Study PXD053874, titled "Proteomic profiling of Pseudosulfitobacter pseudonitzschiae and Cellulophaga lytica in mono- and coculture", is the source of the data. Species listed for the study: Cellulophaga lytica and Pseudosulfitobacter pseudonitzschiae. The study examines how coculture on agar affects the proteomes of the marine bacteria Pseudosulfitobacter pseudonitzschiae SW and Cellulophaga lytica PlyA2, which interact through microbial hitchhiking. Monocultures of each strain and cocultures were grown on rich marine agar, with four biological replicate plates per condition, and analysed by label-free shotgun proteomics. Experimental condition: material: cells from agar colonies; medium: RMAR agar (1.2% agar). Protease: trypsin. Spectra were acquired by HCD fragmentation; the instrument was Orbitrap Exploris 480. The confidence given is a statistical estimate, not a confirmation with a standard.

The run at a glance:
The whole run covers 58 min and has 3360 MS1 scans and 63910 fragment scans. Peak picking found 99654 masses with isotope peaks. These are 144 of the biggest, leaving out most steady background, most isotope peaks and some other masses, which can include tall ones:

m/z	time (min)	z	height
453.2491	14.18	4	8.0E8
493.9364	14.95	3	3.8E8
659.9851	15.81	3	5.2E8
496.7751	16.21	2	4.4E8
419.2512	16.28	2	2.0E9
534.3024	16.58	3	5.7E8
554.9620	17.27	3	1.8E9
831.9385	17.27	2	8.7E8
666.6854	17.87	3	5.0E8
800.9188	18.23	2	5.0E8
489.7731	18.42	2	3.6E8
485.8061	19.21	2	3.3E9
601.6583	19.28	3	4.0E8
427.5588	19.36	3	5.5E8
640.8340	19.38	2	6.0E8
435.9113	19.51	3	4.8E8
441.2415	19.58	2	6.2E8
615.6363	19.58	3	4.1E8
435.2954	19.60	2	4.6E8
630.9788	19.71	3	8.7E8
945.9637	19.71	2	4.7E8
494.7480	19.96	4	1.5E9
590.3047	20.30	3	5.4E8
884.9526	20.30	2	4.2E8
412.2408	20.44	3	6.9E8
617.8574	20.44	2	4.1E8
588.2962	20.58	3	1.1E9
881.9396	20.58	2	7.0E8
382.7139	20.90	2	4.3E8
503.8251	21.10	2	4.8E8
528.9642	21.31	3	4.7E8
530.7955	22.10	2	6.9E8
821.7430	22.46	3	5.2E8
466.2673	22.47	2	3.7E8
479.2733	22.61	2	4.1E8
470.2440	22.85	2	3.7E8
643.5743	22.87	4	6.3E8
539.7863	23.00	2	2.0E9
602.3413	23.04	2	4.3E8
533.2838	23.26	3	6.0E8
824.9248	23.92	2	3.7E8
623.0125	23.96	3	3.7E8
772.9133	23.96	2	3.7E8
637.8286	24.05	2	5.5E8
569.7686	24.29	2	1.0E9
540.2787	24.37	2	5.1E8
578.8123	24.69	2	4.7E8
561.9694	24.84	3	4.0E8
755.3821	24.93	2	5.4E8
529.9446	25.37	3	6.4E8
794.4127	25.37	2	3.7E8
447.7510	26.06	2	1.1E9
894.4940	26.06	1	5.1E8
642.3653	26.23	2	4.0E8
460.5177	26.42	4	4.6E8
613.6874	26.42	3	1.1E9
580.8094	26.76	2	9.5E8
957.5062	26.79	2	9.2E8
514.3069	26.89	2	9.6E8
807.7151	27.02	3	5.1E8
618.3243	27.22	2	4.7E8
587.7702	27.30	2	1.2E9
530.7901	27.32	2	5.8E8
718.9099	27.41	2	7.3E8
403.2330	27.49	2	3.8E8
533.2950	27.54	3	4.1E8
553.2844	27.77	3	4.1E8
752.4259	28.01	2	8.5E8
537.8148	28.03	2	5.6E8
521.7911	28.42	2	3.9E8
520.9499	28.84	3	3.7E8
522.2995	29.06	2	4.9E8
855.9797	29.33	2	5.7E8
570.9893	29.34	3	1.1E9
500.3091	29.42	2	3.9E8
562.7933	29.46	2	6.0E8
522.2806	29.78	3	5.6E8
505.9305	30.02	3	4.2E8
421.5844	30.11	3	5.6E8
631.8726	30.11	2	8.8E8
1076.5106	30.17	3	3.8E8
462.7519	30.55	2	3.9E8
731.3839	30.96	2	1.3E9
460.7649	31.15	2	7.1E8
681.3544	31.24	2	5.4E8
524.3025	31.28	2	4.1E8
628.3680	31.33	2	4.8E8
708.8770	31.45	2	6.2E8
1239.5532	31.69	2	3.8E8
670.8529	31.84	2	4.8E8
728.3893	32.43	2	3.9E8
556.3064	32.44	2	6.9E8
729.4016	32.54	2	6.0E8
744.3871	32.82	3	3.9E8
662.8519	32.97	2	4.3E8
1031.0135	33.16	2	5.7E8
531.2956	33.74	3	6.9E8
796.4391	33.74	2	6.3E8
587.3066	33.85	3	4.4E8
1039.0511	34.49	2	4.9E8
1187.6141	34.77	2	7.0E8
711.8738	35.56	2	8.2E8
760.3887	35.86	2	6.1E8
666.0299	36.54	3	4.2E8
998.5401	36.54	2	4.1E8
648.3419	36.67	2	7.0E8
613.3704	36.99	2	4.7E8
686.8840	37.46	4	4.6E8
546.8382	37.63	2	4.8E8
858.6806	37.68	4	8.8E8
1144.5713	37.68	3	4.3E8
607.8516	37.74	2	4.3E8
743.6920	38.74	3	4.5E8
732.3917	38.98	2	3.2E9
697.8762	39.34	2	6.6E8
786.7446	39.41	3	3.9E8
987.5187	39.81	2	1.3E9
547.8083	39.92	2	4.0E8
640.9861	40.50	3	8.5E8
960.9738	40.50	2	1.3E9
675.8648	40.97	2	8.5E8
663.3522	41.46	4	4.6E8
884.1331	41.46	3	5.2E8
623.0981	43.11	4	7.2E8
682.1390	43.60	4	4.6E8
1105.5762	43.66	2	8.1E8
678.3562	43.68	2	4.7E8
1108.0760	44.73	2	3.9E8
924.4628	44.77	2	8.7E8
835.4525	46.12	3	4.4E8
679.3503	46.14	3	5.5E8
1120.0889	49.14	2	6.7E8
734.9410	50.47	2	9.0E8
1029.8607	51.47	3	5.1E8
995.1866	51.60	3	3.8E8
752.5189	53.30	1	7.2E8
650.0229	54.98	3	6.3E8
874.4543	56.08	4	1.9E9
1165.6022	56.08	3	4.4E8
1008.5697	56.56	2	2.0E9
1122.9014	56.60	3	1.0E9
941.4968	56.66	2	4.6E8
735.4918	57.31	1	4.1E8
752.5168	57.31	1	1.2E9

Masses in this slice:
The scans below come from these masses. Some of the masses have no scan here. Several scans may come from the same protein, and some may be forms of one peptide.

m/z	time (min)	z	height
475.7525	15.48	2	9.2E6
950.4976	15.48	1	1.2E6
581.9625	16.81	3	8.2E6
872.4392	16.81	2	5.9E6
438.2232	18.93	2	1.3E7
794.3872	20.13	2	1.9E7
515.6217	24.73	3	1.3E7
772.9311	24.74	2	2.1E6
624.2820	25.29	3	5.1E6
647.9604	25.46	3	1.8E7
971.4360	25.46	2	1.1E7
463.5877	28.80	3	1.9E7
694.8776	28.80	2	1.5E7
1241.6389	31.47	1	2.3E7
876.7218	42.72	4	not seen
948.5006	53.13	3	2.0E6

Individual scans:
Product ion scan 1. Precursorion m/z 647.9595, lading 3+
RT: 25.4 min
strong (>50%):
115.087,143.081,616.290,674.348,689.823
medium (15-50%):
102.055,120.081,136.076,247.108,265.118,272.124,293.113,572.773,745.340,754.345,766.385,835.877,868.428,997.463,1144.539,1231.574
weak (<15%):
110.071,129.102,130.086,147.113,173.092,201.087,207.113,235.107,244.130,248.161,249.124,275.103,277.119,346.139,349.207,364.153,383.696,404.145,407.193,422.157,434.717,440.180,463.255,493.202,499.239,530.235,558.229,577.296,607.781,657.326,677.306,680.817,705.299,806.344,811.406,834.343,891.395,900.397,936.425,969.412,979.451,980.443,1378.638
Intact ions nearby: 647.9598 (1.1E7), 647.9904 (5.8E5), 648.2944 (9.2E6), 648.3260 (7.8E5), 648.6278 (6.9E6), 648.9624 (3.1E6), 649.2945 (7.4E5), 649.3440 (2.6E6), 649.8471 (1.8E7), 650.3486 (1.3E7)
Fragment matches:
- immonium E, 102.055
- immonium H, 110.071
- a2, 115.087
- immonium F, 120.081
- y1-18, 129.102
- y1-17, 130.086
- immonium Y, 136.076
- b2, 143.081
- y1, 147.113
- AE-28 internal, 173.092
- AE internal, 201.087
- FS-28 internal, 207.113
- FS internal, 235.107
- a3, 244.130
- y2, 248.161
- EF-28 internal, 249.124
- EY-28 internal, 265.118
- b3, 272.124
- EY-18 internal, 275.103
- EF internal, 277.119
- EY internal, 293.113
- AEY-18 internal, 346.139
- y3, 349.207
- AEY internal, 364.153
- EYE-18 internal, 404.145
- EYE internal, 422.157
- y8^2, 434.717
- YEF internal, 440.180
- y4, 463.255
- y9^2, 499.239
- y10^2, 572.773
- y5, 577.296
- y11-17^2, 607.781
- y11^2, 616.290
- y6-17, 657.326
- y6, 674.348
- y12-18^2, 680.817
- y12^2, 689.823
- y13-18^2, 745.340
- y13^2, 754.345
- y7, 811.406
- y14^2, 835.877
- y8, 868.428
- y15-18^2, 891.395
- y15^2, 900.397
- y9-18, 979.451
- y9-17, 980.443
- y9, 997.463
- y10, 1144.539
- y11, 1231.574
- y12, 1378.638
Candidates, best first:
#1 AAEYEFSFEGHPNNTTK [99%]
From: Coproporphyrinogen-III oxidase (Celly_2211, F0RFQ7)

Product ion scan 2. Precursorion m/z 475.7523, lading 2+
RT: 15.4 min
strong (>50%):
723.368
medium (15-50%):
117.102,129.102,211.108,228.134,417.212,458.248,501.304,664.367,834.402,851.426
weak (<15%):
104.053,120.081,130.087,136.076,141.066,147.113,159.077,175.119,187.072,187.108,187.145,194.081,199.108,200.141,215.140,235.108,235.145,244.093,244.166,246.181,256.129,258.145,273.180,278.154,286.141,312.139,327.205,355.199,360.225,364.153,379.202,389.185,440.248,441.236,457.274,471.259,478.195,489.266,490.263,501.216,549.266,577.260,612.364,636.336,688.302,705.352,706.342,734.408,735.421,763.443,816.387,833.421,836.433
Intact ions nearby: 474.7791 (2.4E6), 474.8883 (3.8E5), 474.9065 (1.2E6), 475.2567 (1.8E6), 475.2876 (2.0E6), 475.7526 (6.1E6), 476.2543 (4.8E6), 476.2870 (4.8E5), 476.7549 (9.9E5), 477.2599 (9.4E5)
Fragment matches:
- immonium F, 120.081
- y1-18, 129.102
- y1-17, 130.087
- y1, 147.113
- a2, 200.141
- b2-17, 211.108
- b2, 228.134
- SF internal, 235.108
- EN internal, 244.093
- y2, 246.181
- y3, 360.225
- SFE internal, 364.153
- y7-18^2, 417.212
- y4-18, 471.259
- SFEN internal, 478.195
- y4, 489.266
- y5, 636.336
- y6-18, 705.352
- y6-17, 706.342
- y6, 723.368
- y7-18, 833.421
- y7-17, 834.402
- y7, 851.426
Candidates, best first:
#1 VQSFENVK [99%]
From: Coproporphyrinogen-III oxidase (Celly_2211, F0RFQ7)

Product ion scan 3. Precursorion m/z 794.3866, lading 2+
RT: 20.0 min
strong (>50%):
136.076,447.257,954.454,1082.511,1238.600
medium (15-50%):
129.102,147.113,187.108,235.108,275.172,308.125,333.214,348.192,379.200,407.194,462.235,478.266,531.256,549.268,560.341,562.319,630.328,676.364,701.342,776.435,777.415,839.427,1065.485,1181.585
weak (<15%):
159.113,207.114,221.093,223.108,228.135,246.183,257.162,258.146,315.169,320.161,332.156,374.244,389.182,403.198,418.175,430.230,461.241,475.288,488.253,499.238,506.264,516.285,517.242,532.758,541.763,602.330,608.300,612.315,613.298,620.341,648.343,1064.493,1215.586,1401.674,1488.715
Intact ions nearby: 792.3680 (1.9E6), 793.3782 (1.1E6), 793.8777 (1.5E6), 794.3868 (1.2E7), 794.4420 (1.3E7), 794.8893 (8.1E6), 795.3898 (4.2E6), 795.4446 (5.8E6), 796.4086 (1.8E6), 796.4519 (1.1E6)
Fragment matches:
- y1-18, 129.102
- immonium Y, 136.076
- y1, 147.113
- a2, 159.113
- b2, 187.108
- YG internal, 221.093
- VQ internal, 228.135
- y2-18, 257.162
- y2-17, 258.146
- y2, 275.172
- SYG internal, 308.125
- YGV internal, 320.161
- b3-18, 332.156
- y3, 374.244
- a4, 379.200
- b4-18, 389.182
- b4, 407.194
- y4, 475.288
- a5, 478.266
- b5-18, 488.253
- b5, 506.264
- y9-18^2, 532.758
- y9^2, 541.763
- y5, 562.319
- y6, 676.364
- y12^2, 701.342
- y7, 839.427
- y8, 954.454
- y9-18, 1064.493
- y9-17, 1065.485
- y9, 1082.511
- y10, 1181.585
- y11, 1238.600
- y12, 1401.674
- y13, 1488.715
Candidates, best first:
#1 VSYGVQDYNSTVQK [99%]
From: Coproporphyrinogen-III oxidase (Celly_2211, F0RFQ7)

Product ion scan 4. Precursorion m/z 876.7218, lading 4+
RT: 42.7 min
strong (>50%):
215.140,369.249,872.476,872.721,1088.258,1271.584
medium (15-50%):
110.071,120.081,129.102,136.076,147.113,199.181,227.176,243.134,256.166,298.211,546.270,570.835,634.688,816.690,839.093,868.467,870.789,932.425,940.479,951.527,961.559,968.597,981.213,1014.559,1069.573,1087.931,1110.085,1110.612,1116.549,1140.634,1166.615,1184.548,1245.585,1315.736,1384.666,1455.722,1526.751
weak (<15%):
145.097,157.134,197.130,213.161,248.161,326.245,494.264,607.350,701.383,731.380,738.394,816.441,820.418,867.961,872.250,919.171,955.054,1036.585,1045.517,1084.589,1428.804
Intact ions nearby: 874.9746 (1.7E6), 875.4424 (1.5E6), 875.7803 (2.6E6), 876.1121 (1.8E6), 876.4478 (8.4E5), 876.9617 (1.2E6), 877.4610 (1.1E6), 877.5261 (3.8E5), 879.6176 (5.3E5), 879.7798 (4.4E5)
Fragment matches:
- immonium H, 110.071
- immonium F, 120.081
- y1-18, 129.102
- immonium Y, 136.076
- y1, 147.113
- a2, 215.140
- b2, 243.134
- y2, 248.161
- y16^3, 634.688
- precursor-17^4, 872.476
- precursor-17^4+i, 872.721
- y16^2, 951.527
- y8, 961.559
- y27^3, 1014.559
- y18^2, 1036.585
- y29^3, 1087.931
- y29^3+i, 1088.258
Candidates, best first:
#1 EIGYTSVGHDIIFGLPHQTLQHVEETILKTK [60%]
From: Coproporphyrinogen-III oxidase (Celly_2211, F0RFQ7), if the peptide is right
Probably mixed in: IIAALSDETTMIEAFK (2+, m/z 876.96): b2 227.176, b3 298.211, b4 369.249, y4 494.264, y5 607.350, y8 940.479, y10 1184.548, y11 1271.584, y12 1384.666, y14 1526.751

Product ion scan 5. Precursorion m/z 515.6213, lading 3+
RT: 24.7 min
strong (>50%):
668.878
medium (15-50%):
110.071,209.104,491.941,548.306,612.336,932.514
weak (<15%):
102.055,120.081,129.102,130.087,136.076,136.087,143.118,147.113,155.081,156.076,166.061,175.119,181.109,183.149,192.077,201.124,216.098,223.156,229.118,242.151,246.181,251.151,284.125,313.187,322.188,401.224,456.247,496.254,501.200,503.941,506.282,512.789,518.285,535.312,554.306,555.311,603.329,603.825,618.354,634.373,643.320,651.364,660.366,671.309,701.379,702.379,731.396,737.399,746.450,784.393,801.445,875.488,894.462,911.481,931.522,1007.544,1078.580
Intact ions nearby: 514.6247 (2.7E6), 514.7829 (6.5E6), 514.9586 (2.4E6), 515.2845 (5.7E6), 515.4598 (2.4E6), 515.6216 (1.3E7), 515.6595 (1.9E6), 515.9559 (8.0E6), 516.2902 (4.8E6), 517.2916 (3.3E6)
Fragment matches:
- immonium H, 110.071
- immonium F, 120.081
- immonium Y, 136.076
- y1, 175.119
- a2, 181.109
- b2, 209.104
- HL-28 internal, 223.156
- LQ internal, 242.151
- HL internal, 251.151
- LQA internal, 313.187
- b3, 322.188
- y12^3, 491.941
- y8^2, 512.789
- y4-17, 518.285
- y4, 535.312
- y9^2, 548.306
- y10-17^2, 603.825
- y10^2, 612.336
- b6, 634.373
- y11-17^2, 660.366
- y11^2, 668.878
- y6-17, 731.396
- b8, 911.481
- y8-17, 1007.544
- y9-17, 1078.580
Candidates, best first:
#1 AHLQALYNVGFRR [99%]
From: Coproporphyrinogen-III oxidase (Celly_2211, F0RFQ7)

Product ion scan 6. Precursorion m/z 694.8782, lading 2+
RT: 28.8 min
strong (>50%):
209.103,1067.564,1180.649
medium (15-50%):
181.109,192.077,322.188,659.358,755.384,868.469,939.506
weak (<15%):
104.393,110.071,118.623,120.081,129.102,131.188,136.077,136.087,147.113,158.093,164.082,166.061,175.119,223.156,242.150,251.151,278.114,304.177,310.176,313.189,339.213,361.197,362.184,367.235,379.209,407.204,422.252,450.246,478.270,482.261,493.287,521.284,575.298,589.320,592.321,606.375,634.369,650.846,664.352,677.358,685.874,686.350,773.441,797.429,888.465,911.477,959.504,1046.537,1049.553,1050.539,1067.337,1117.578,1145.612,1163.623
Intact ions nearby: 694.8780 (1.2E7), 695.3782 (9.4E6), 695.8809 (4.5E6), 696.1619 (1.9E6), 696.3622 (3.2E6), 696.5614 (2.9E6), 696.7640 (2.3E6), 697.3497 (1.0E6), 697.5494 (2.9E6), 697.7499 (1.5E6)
Relative to scan 5, this peptide measures about 156.10 Da lighter. Recurring here: that scan's b2, b3, b6, b8 and y1. Moved by the same mass: scan 5's y4 to 379.209 (y3 here).
Fragment matches:
- immonium H, 110.071
- immonium F, 120.081
- immonium Y, 136.077
- y1-17, 158.093
- y1, 175.119
- a2, 181.109
- b2, 209.103
- HL-28 internal, 223.156
- LQ internal, 242.150
- HL internal, 251.151
- YN internal, 278.114
- b3-18, 304.177
- LQA internal, 313.189
- b3, 322.188
- y3-18, 361.197
- y3-17, 362.184
- y3, 379.209
- a4, 422.252
- b4, 450.246
- a5, 493.287
- b5, 521.284
- y5-17, 575.298
- y5, 592.321
- a6, 606.375
- b6, 634.369
- y11-17^2, 650.846
- y11^2, 659.358
- precursor-18^2, 685.874
- y6, 755.384
- b7, 797.429
- y7, 868.469
- b8, 911.477
- y8, 939.506
- b10-18, 1049.553
- b10-17, 1050.539
- b10, 1067.564
- y10-17, 1163.623
- y10, 1180.649
Candidates, best first:
#1 AHLQALYNVGFR [99%]
From: Coproporphyrinogen-III oxidase (Celly_2211, F0RFQ7)

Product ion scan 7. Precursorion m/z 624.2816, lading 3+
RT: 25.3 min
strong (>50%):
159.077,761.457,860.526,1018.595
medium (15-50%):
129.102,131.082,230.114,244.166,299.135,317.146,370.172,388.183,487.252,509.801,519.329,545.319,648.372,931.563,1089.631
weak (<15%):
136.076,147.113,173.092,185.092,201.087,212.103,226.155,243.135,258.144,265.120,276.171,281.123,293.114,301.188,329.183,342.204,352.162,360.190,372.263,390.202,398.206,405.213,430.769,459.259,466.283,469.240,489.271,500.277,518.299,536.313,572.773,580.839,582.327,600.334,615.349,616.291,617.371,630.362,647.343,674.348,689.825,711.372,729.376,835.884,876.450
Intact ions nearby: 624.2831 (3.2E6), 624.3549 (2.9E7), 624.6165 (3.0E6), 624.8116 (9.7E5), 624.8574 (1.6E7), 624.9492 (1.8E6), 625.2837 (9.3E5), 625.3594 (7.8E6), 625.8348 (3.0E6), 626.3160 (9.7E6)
Compared with scan 1, this peptide measures about 71.03 Da lighter. The peaks in common include scan 1's y1, y6, y10^2, y11^2, y12^2 and y14^2. Moved by the same mass: that scan's b3 to 201.087 (b2 here).
Fragment matches:
- y1-18, 129.102
- immonium Y, 136.076
- y1, 147.113
- a2, 173.092
- b2, 201.087
- y10^2, 572.773
- y11^2, 616.291
- y6, 674.348
- y12^2, 689.825
- y14^2, 835.884
Candidates, best first:
#1 AEYEFSFEGHPNNTTK [70%]
From: Coproporphyrinogen-III oxidase (Celly_2211, F0RFQ7), if the peptide is right

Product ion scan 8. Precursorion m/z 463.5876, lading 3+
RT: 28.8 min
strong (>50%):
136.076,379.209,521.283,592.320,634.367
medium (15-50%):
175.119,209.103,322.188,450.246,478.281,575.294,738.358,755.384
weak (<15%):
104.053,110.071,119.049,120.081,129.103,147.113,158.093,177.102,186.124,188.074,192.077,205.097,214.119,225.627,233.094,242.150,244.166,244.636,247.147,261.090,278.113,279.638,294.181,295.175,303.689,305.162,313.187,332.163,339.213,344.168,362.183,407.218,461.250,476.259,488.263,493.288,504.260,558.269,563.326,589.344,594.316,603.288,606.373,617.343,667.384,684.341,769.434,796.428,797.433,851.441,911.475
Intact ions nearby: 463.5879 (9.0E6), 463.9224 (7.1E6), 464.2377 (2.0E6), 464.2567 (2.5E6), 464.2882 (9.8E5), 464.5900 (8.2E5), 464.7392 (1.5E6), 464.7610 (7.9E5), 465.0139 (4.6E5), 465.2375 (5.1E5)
The same neutral mass as scan 6, in a different charge state and at about the same time. The peaks in common include that scan's b5, b6, b7, b8, y1, y3, y5 and y6.
Fragment matches:
- immonium H, 110.071
- immonium F, 120.081
- immonium Y, 136.076
- y1-17, 158.093
- y1, 175.119
- GF-28 internal, 177.102
- NV-28 internal, 186.124
- GF internal, 205.097
- b2, 209.103
- NV internal, 214.119
- b4^2, 225.627
- LQ internal, 242.150
- YN internal, 278.113
- y2-17, 305.162
- LQA internal, 313.187
- b3, 322.188
- y3-17, 362.183
- y3, 379.209
- b4, 450.246
- y4-17, 461.250
- y4, 478.281
- a5, 493.288
- b5-17, 504.260
- b5, 521.283
- y5-17, 575.294
- y5, 592.320
- a6, 606.373
- b6-17, 617.343
- b6, 634.367
- y6-17, 738.358
- y6, 755.384
- a7, 769.434
- b7, 797.433
- y7-17, 851.441
- b8, 911.475
Candidates, best first:
#1 AHLQALYNVGFR [99%]
From: Coproporphyrinogen-III oxidase (Celly_2211, F0RFQ7)

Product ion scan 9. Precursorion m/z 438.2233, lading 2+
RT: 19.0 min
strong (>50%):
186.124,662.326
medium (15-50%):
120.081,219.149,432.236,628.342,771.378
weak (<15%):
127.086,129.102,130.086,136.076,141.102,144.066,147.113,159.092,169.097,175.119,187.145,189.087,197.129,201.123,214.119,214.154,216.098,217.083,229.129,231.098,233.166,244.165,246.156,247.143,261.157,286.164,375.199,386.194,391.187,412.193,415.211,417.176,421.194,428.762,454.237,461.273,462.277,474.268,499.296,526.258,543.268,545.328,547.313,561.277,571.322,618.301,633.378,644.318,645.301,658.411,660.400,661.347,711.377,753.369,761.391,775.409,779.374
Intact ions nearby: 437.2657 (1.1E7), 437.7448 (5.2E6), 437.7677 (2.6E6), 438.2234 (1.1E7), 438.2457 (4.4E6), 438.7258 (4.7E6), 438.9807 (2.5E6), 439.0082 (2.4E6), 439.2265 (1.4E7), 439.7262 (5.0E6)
Fragment matches:
- immonium W, 159.092
- y1, 175.119
- a2, 186.124
- VT internal, 201.123
- b2, 214.119
- y2-17, 229.129
- TE internal, 231.098
- y2, 246.156
- y3-17, 415.211
- TEW internal, 417.176
- y3, 432.236
- y4-18, 543.268
- y4, 561.277
- y5-18, 644.318
- y5-17, 645.301
- y5, 662.326
- y6, 761.391
Candidates, best first:
#1 NVTEWAR [99%]
From: Coproporphyrinogen-III oxidase (Celly_2211, F0RFQ7)

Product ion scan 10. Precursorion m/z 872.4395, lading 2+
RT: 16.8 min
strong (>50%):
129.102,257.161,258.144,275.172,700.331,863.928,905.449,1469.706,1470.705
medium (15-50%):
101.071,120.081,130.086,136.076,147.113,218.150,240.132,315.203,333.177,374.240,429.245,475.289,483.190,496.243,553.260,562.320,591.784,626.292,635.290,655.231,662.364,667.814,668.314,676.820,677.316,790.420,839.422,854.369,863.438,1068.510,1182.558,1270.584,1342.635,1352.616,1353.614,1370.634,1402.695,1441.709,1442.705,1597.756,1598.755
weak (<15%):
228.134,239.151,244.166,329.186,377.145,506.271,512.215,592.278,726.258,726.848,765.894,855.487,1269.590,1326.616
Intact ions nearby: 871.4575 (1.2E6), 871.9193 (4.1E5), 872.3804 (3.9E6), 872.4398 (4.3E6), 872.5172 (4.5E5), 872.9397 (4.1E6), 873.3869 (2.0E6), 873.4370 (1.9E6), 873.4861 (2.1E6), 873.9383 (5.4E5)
Compared with scan 3, this peptide measures about 156.11 Da heavier. The peaks in common include scan 3's y1, y2, y3, y4, y5 and y7. Shifted by that mass: scan 3's b5 to 662.364 (b6 here).
Fragment matches:
- immonium Q, 101.071
- y1-18, 129.102
- y1-17, 130.086
- immonium Y, 136.076
- y1, 147.113
- VQ internal, 228.134
- b2-17, 239.151
- y2-18, 257.161
- y2-17, 258.144
- y2, 275.172
- y3, 374.240
- y4, 475.289
- b4, 506.271
- y5, 562.320
- b10^2, 591.784
- b11-18^2, 626.292
- b11^2, 635.290
- b6, 662.364
- b12-18^2, 676.820
- b12-17^2, 677.316
- b13-17^2, 726.848
- b7, 790.420
- y7, 839.422
- precursor-18^2, 863.438
- precursor-17^2, 863.928
- b8, 905.449
- b9, 1068.510
- b10, 1182.558
- b11, 1269.590
- b11+i, 1270.584
- a12, 1342.635
- b12-18, 1352.616
- b12-17, 1353.614
- b12, 1370.634
- a13, 1441.709
- a13+i, 1442.705
- b13, 1469.706
- y13-18, 1470.705
- b14, 1597.756
- b14+i, 1598.755
Candidates, best first:
#1 RVSYGVQDYNSTVQK [99%]
From: Coproporphyrinogen-III oxidase (Celly_2211, F0RFQ7)

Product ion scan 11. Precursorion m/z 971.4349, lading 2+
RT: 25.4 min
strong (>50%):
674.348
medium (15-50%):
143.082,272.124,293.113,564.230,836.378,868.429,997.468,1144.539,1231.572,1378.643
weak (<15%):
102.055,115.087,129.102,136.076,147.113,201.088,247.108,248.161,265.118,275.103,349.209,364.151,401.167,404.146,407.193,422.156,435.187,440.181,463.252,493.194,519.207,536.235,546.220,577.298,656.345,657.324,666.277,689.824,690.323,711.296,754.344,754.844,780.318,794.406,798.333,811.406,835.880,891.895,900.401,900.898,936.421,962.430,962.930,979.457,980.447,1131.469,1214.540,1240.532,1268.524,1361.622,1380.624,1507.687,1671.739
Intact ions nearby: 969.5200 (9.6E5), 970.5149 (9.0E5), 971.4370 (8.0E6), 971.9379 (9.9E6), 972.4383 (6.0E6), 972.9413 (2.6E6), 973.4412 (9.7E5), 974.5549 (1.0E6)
Same neutral mass as scan 1, at another charge and at about the same time. Recurring here: scan 1's y9, y10, y11, y12, y12^2, y13^2, y14^2 and y15^2.
Fragment matches:
- immonium E, 102.055
- a2, 115.087
- y1-18, 129.102
- immonium Y, 136.076
- b2, 143.082
- y1, 147.113
- AE internal, 201.088
- y2, 248.161
- EY-28 internal, 265.118
- b3, 272.124
- EY-18 internal, 275.103
- EY internal, 293.113
- y3, 349.209
- AEY internal, 364.151
- EYE-18 internal, 404.146
- a4, 407.193
- EYE internal, 422.156
- b4, 435.187
- YEF internal, 440.181
- y4, 463.252
- AEYE internal, 493.194
- a5, 536.235
- b5-18, 546.220
- b5, 564.230
- y5, 577.298
- y6-17, 657.324
- y6, 674.348
- y12^2, 689.824
- y12^2+i, 690.323
- b6, 711.296
- y13^2, 754.344
- y13^2+i, 754.844
- b7-18, 780.318
- b7, 798.333
- y7, 811.406
- y14^2, 835.880
- y14^2+i, 836.378
- y8, 868.429
- y15^2, 900.401
- y15^2+i, 900.898
- precursor-18^2, 962.430
- precursor-17^2, 962.930
- y9-18, 979.457
- y9-17, 980.447
- y9, 997.468
- b10, 1131.469
- y10, 1144.539
- y11-17, 1214.540
- y11, 1231.572
- a11, 1240.532
- b11, 1268.524
- y12-17, 1361.622
- y12, 1378.643
- y13, 1507.687
Candidates, best first:
#1 AAEYEFSFEGHPNNTTK [99%]
From: Coproporphyrinogen-III oxidase (Celly_2211, F0RFQ7)

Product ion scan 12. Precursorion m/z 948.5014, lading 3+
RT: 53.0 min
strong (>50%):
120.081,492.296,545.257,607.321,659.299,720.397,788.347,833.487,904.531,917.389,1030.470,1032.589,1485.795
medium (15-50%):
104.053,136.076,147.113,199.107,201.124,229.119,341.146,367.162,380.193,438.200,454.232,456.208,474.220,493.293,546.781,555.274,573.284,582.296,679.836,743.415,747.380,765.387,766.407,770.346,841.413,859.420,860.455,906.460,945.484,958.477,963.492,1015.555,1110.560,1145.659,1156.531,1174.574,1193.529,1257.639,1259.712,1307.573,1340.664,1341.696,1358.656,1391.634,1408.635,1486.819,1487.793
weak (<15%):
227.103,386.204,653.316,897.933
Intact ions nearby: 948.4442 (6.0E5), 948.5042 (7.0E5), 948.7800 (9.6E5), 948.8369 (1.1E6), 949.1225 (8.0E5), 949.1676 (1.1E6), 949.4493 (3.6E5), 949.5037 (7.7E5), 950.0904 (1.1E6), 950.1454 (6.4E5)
Fragment matches:
- immonium F, 120.081
- TP internal, 199.107
- IN[Deamidated]-28 internal, 201.124
- PE internal, 227.103
- IN[Deamidated] internal, 229.119
- PEN internal, 341.146
- b3, 380.193
- PENL internal, 454.232
- y4, 492.296
- b11-18^2, 546.781
- b6, 607.321
- b13^2, 679.836
- y6, 720.397
- y13^2, 743.415
- b8-18, 747.380
- b8, 765.387
- y7, 833.487
- b16-17^2, 841.413
- b17-17^2, 897.933
- y8, 904.531
- b17^2, 906.460
- b10-18, 945.484
- b10, 963.492
- y9-17, 1015.555
- y9, 1032.589
- b11, 1110.560
- y10, 1145.659
- b12, 1257.639
- y11, 1259.712
- b13-18, 1340.664
- b13, 1358.656
- y13, 1485.795
Candidates, best first:
#1 ELHLGGGTPTFFTPENLQALIN[Deamidated]GIFR [98%]
From: Coproporphyrinogen-III oxidase (Celly_2211, F0RFQ7)

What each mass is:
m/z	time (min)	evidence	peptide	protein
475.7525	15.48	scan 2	VQSFENVK	Coproporphyrinogen-III oxidase (F0RFQ7)
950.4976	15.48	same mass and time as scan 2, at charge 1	VQSFENVK	Coproporphyrinogen-III oxidase (F0RFQ7)
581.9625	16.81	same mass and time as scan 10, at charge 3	RVSYGVQDYNSTVQK	Coproporphyrinogen-III oxidase (F0RFQ7)
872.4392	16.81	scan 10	RVSYGVQDYNSTVQK	Coproporphyrinogen-III oxidase (F0RFQ7)
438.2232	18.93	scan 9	NVTEWAR	Coproporphyrinogen-III oxidase (F0RFQ7)
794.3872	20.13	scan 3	VSYGVQDYNSTVQK	Coproporphyrinogen-III oxidase (F0RFQ7)
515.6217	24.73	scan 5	AHLQALYNVGFRR	Coproporphyrinogen-III oxidase (F0RFQ7)
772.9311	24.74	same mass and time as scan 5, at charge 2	AHLQALYNVGFRR	Coproporphyrinogen-III oxidase (F0RFQ7)
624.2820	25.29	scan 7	AEYEFSFEGHPNNTTK (uncertain)	Coproporphyrinogen-III oxidase (F0RFQ7), if the peptide is right
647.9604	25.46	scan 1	AAEYEFSFEGHPNNTTK	Coproporphyrinogen-III oxidase (F0RFQ7)
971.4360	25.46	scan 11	AAEYEFSFEGHPNNTTK	Coproporphyrinogen-III oxidase (F0RFQ7)
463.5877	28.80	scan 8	AHLQALYNVGFR	Coproporphyrinogen-III oxidase (F0RFQ7)
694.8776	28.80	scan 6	AHLQALYNVGFR	Coproporphyrinogen-III oxidase (F0RFQ7)
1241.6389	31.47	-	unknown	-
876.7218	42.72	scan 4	EIGYTSVGHDIIFGLPHQTLQHVEETILKTK (uncertain)	Coproporphyrinogen-III oxidase (F0RFQ7), if the peptide is right
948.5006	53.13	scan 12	ELHLGGGTPTFFTPENLQALIN[Deamidated]GIFR	Coproporphyrinogen-III oxidase (F0RFQ7)

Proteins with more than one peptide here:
- Scans 1, 2, 3, 5, 6, 8, 9, 10, 11 and 12: 8 peptides of Coproporphyrinogen-III oxidase (Celly_2211, F0RFQ7). These scans cover residues 106-131, 136-179 and 184-198 of its 453 residues. Scans 4 and 7 may belong here too.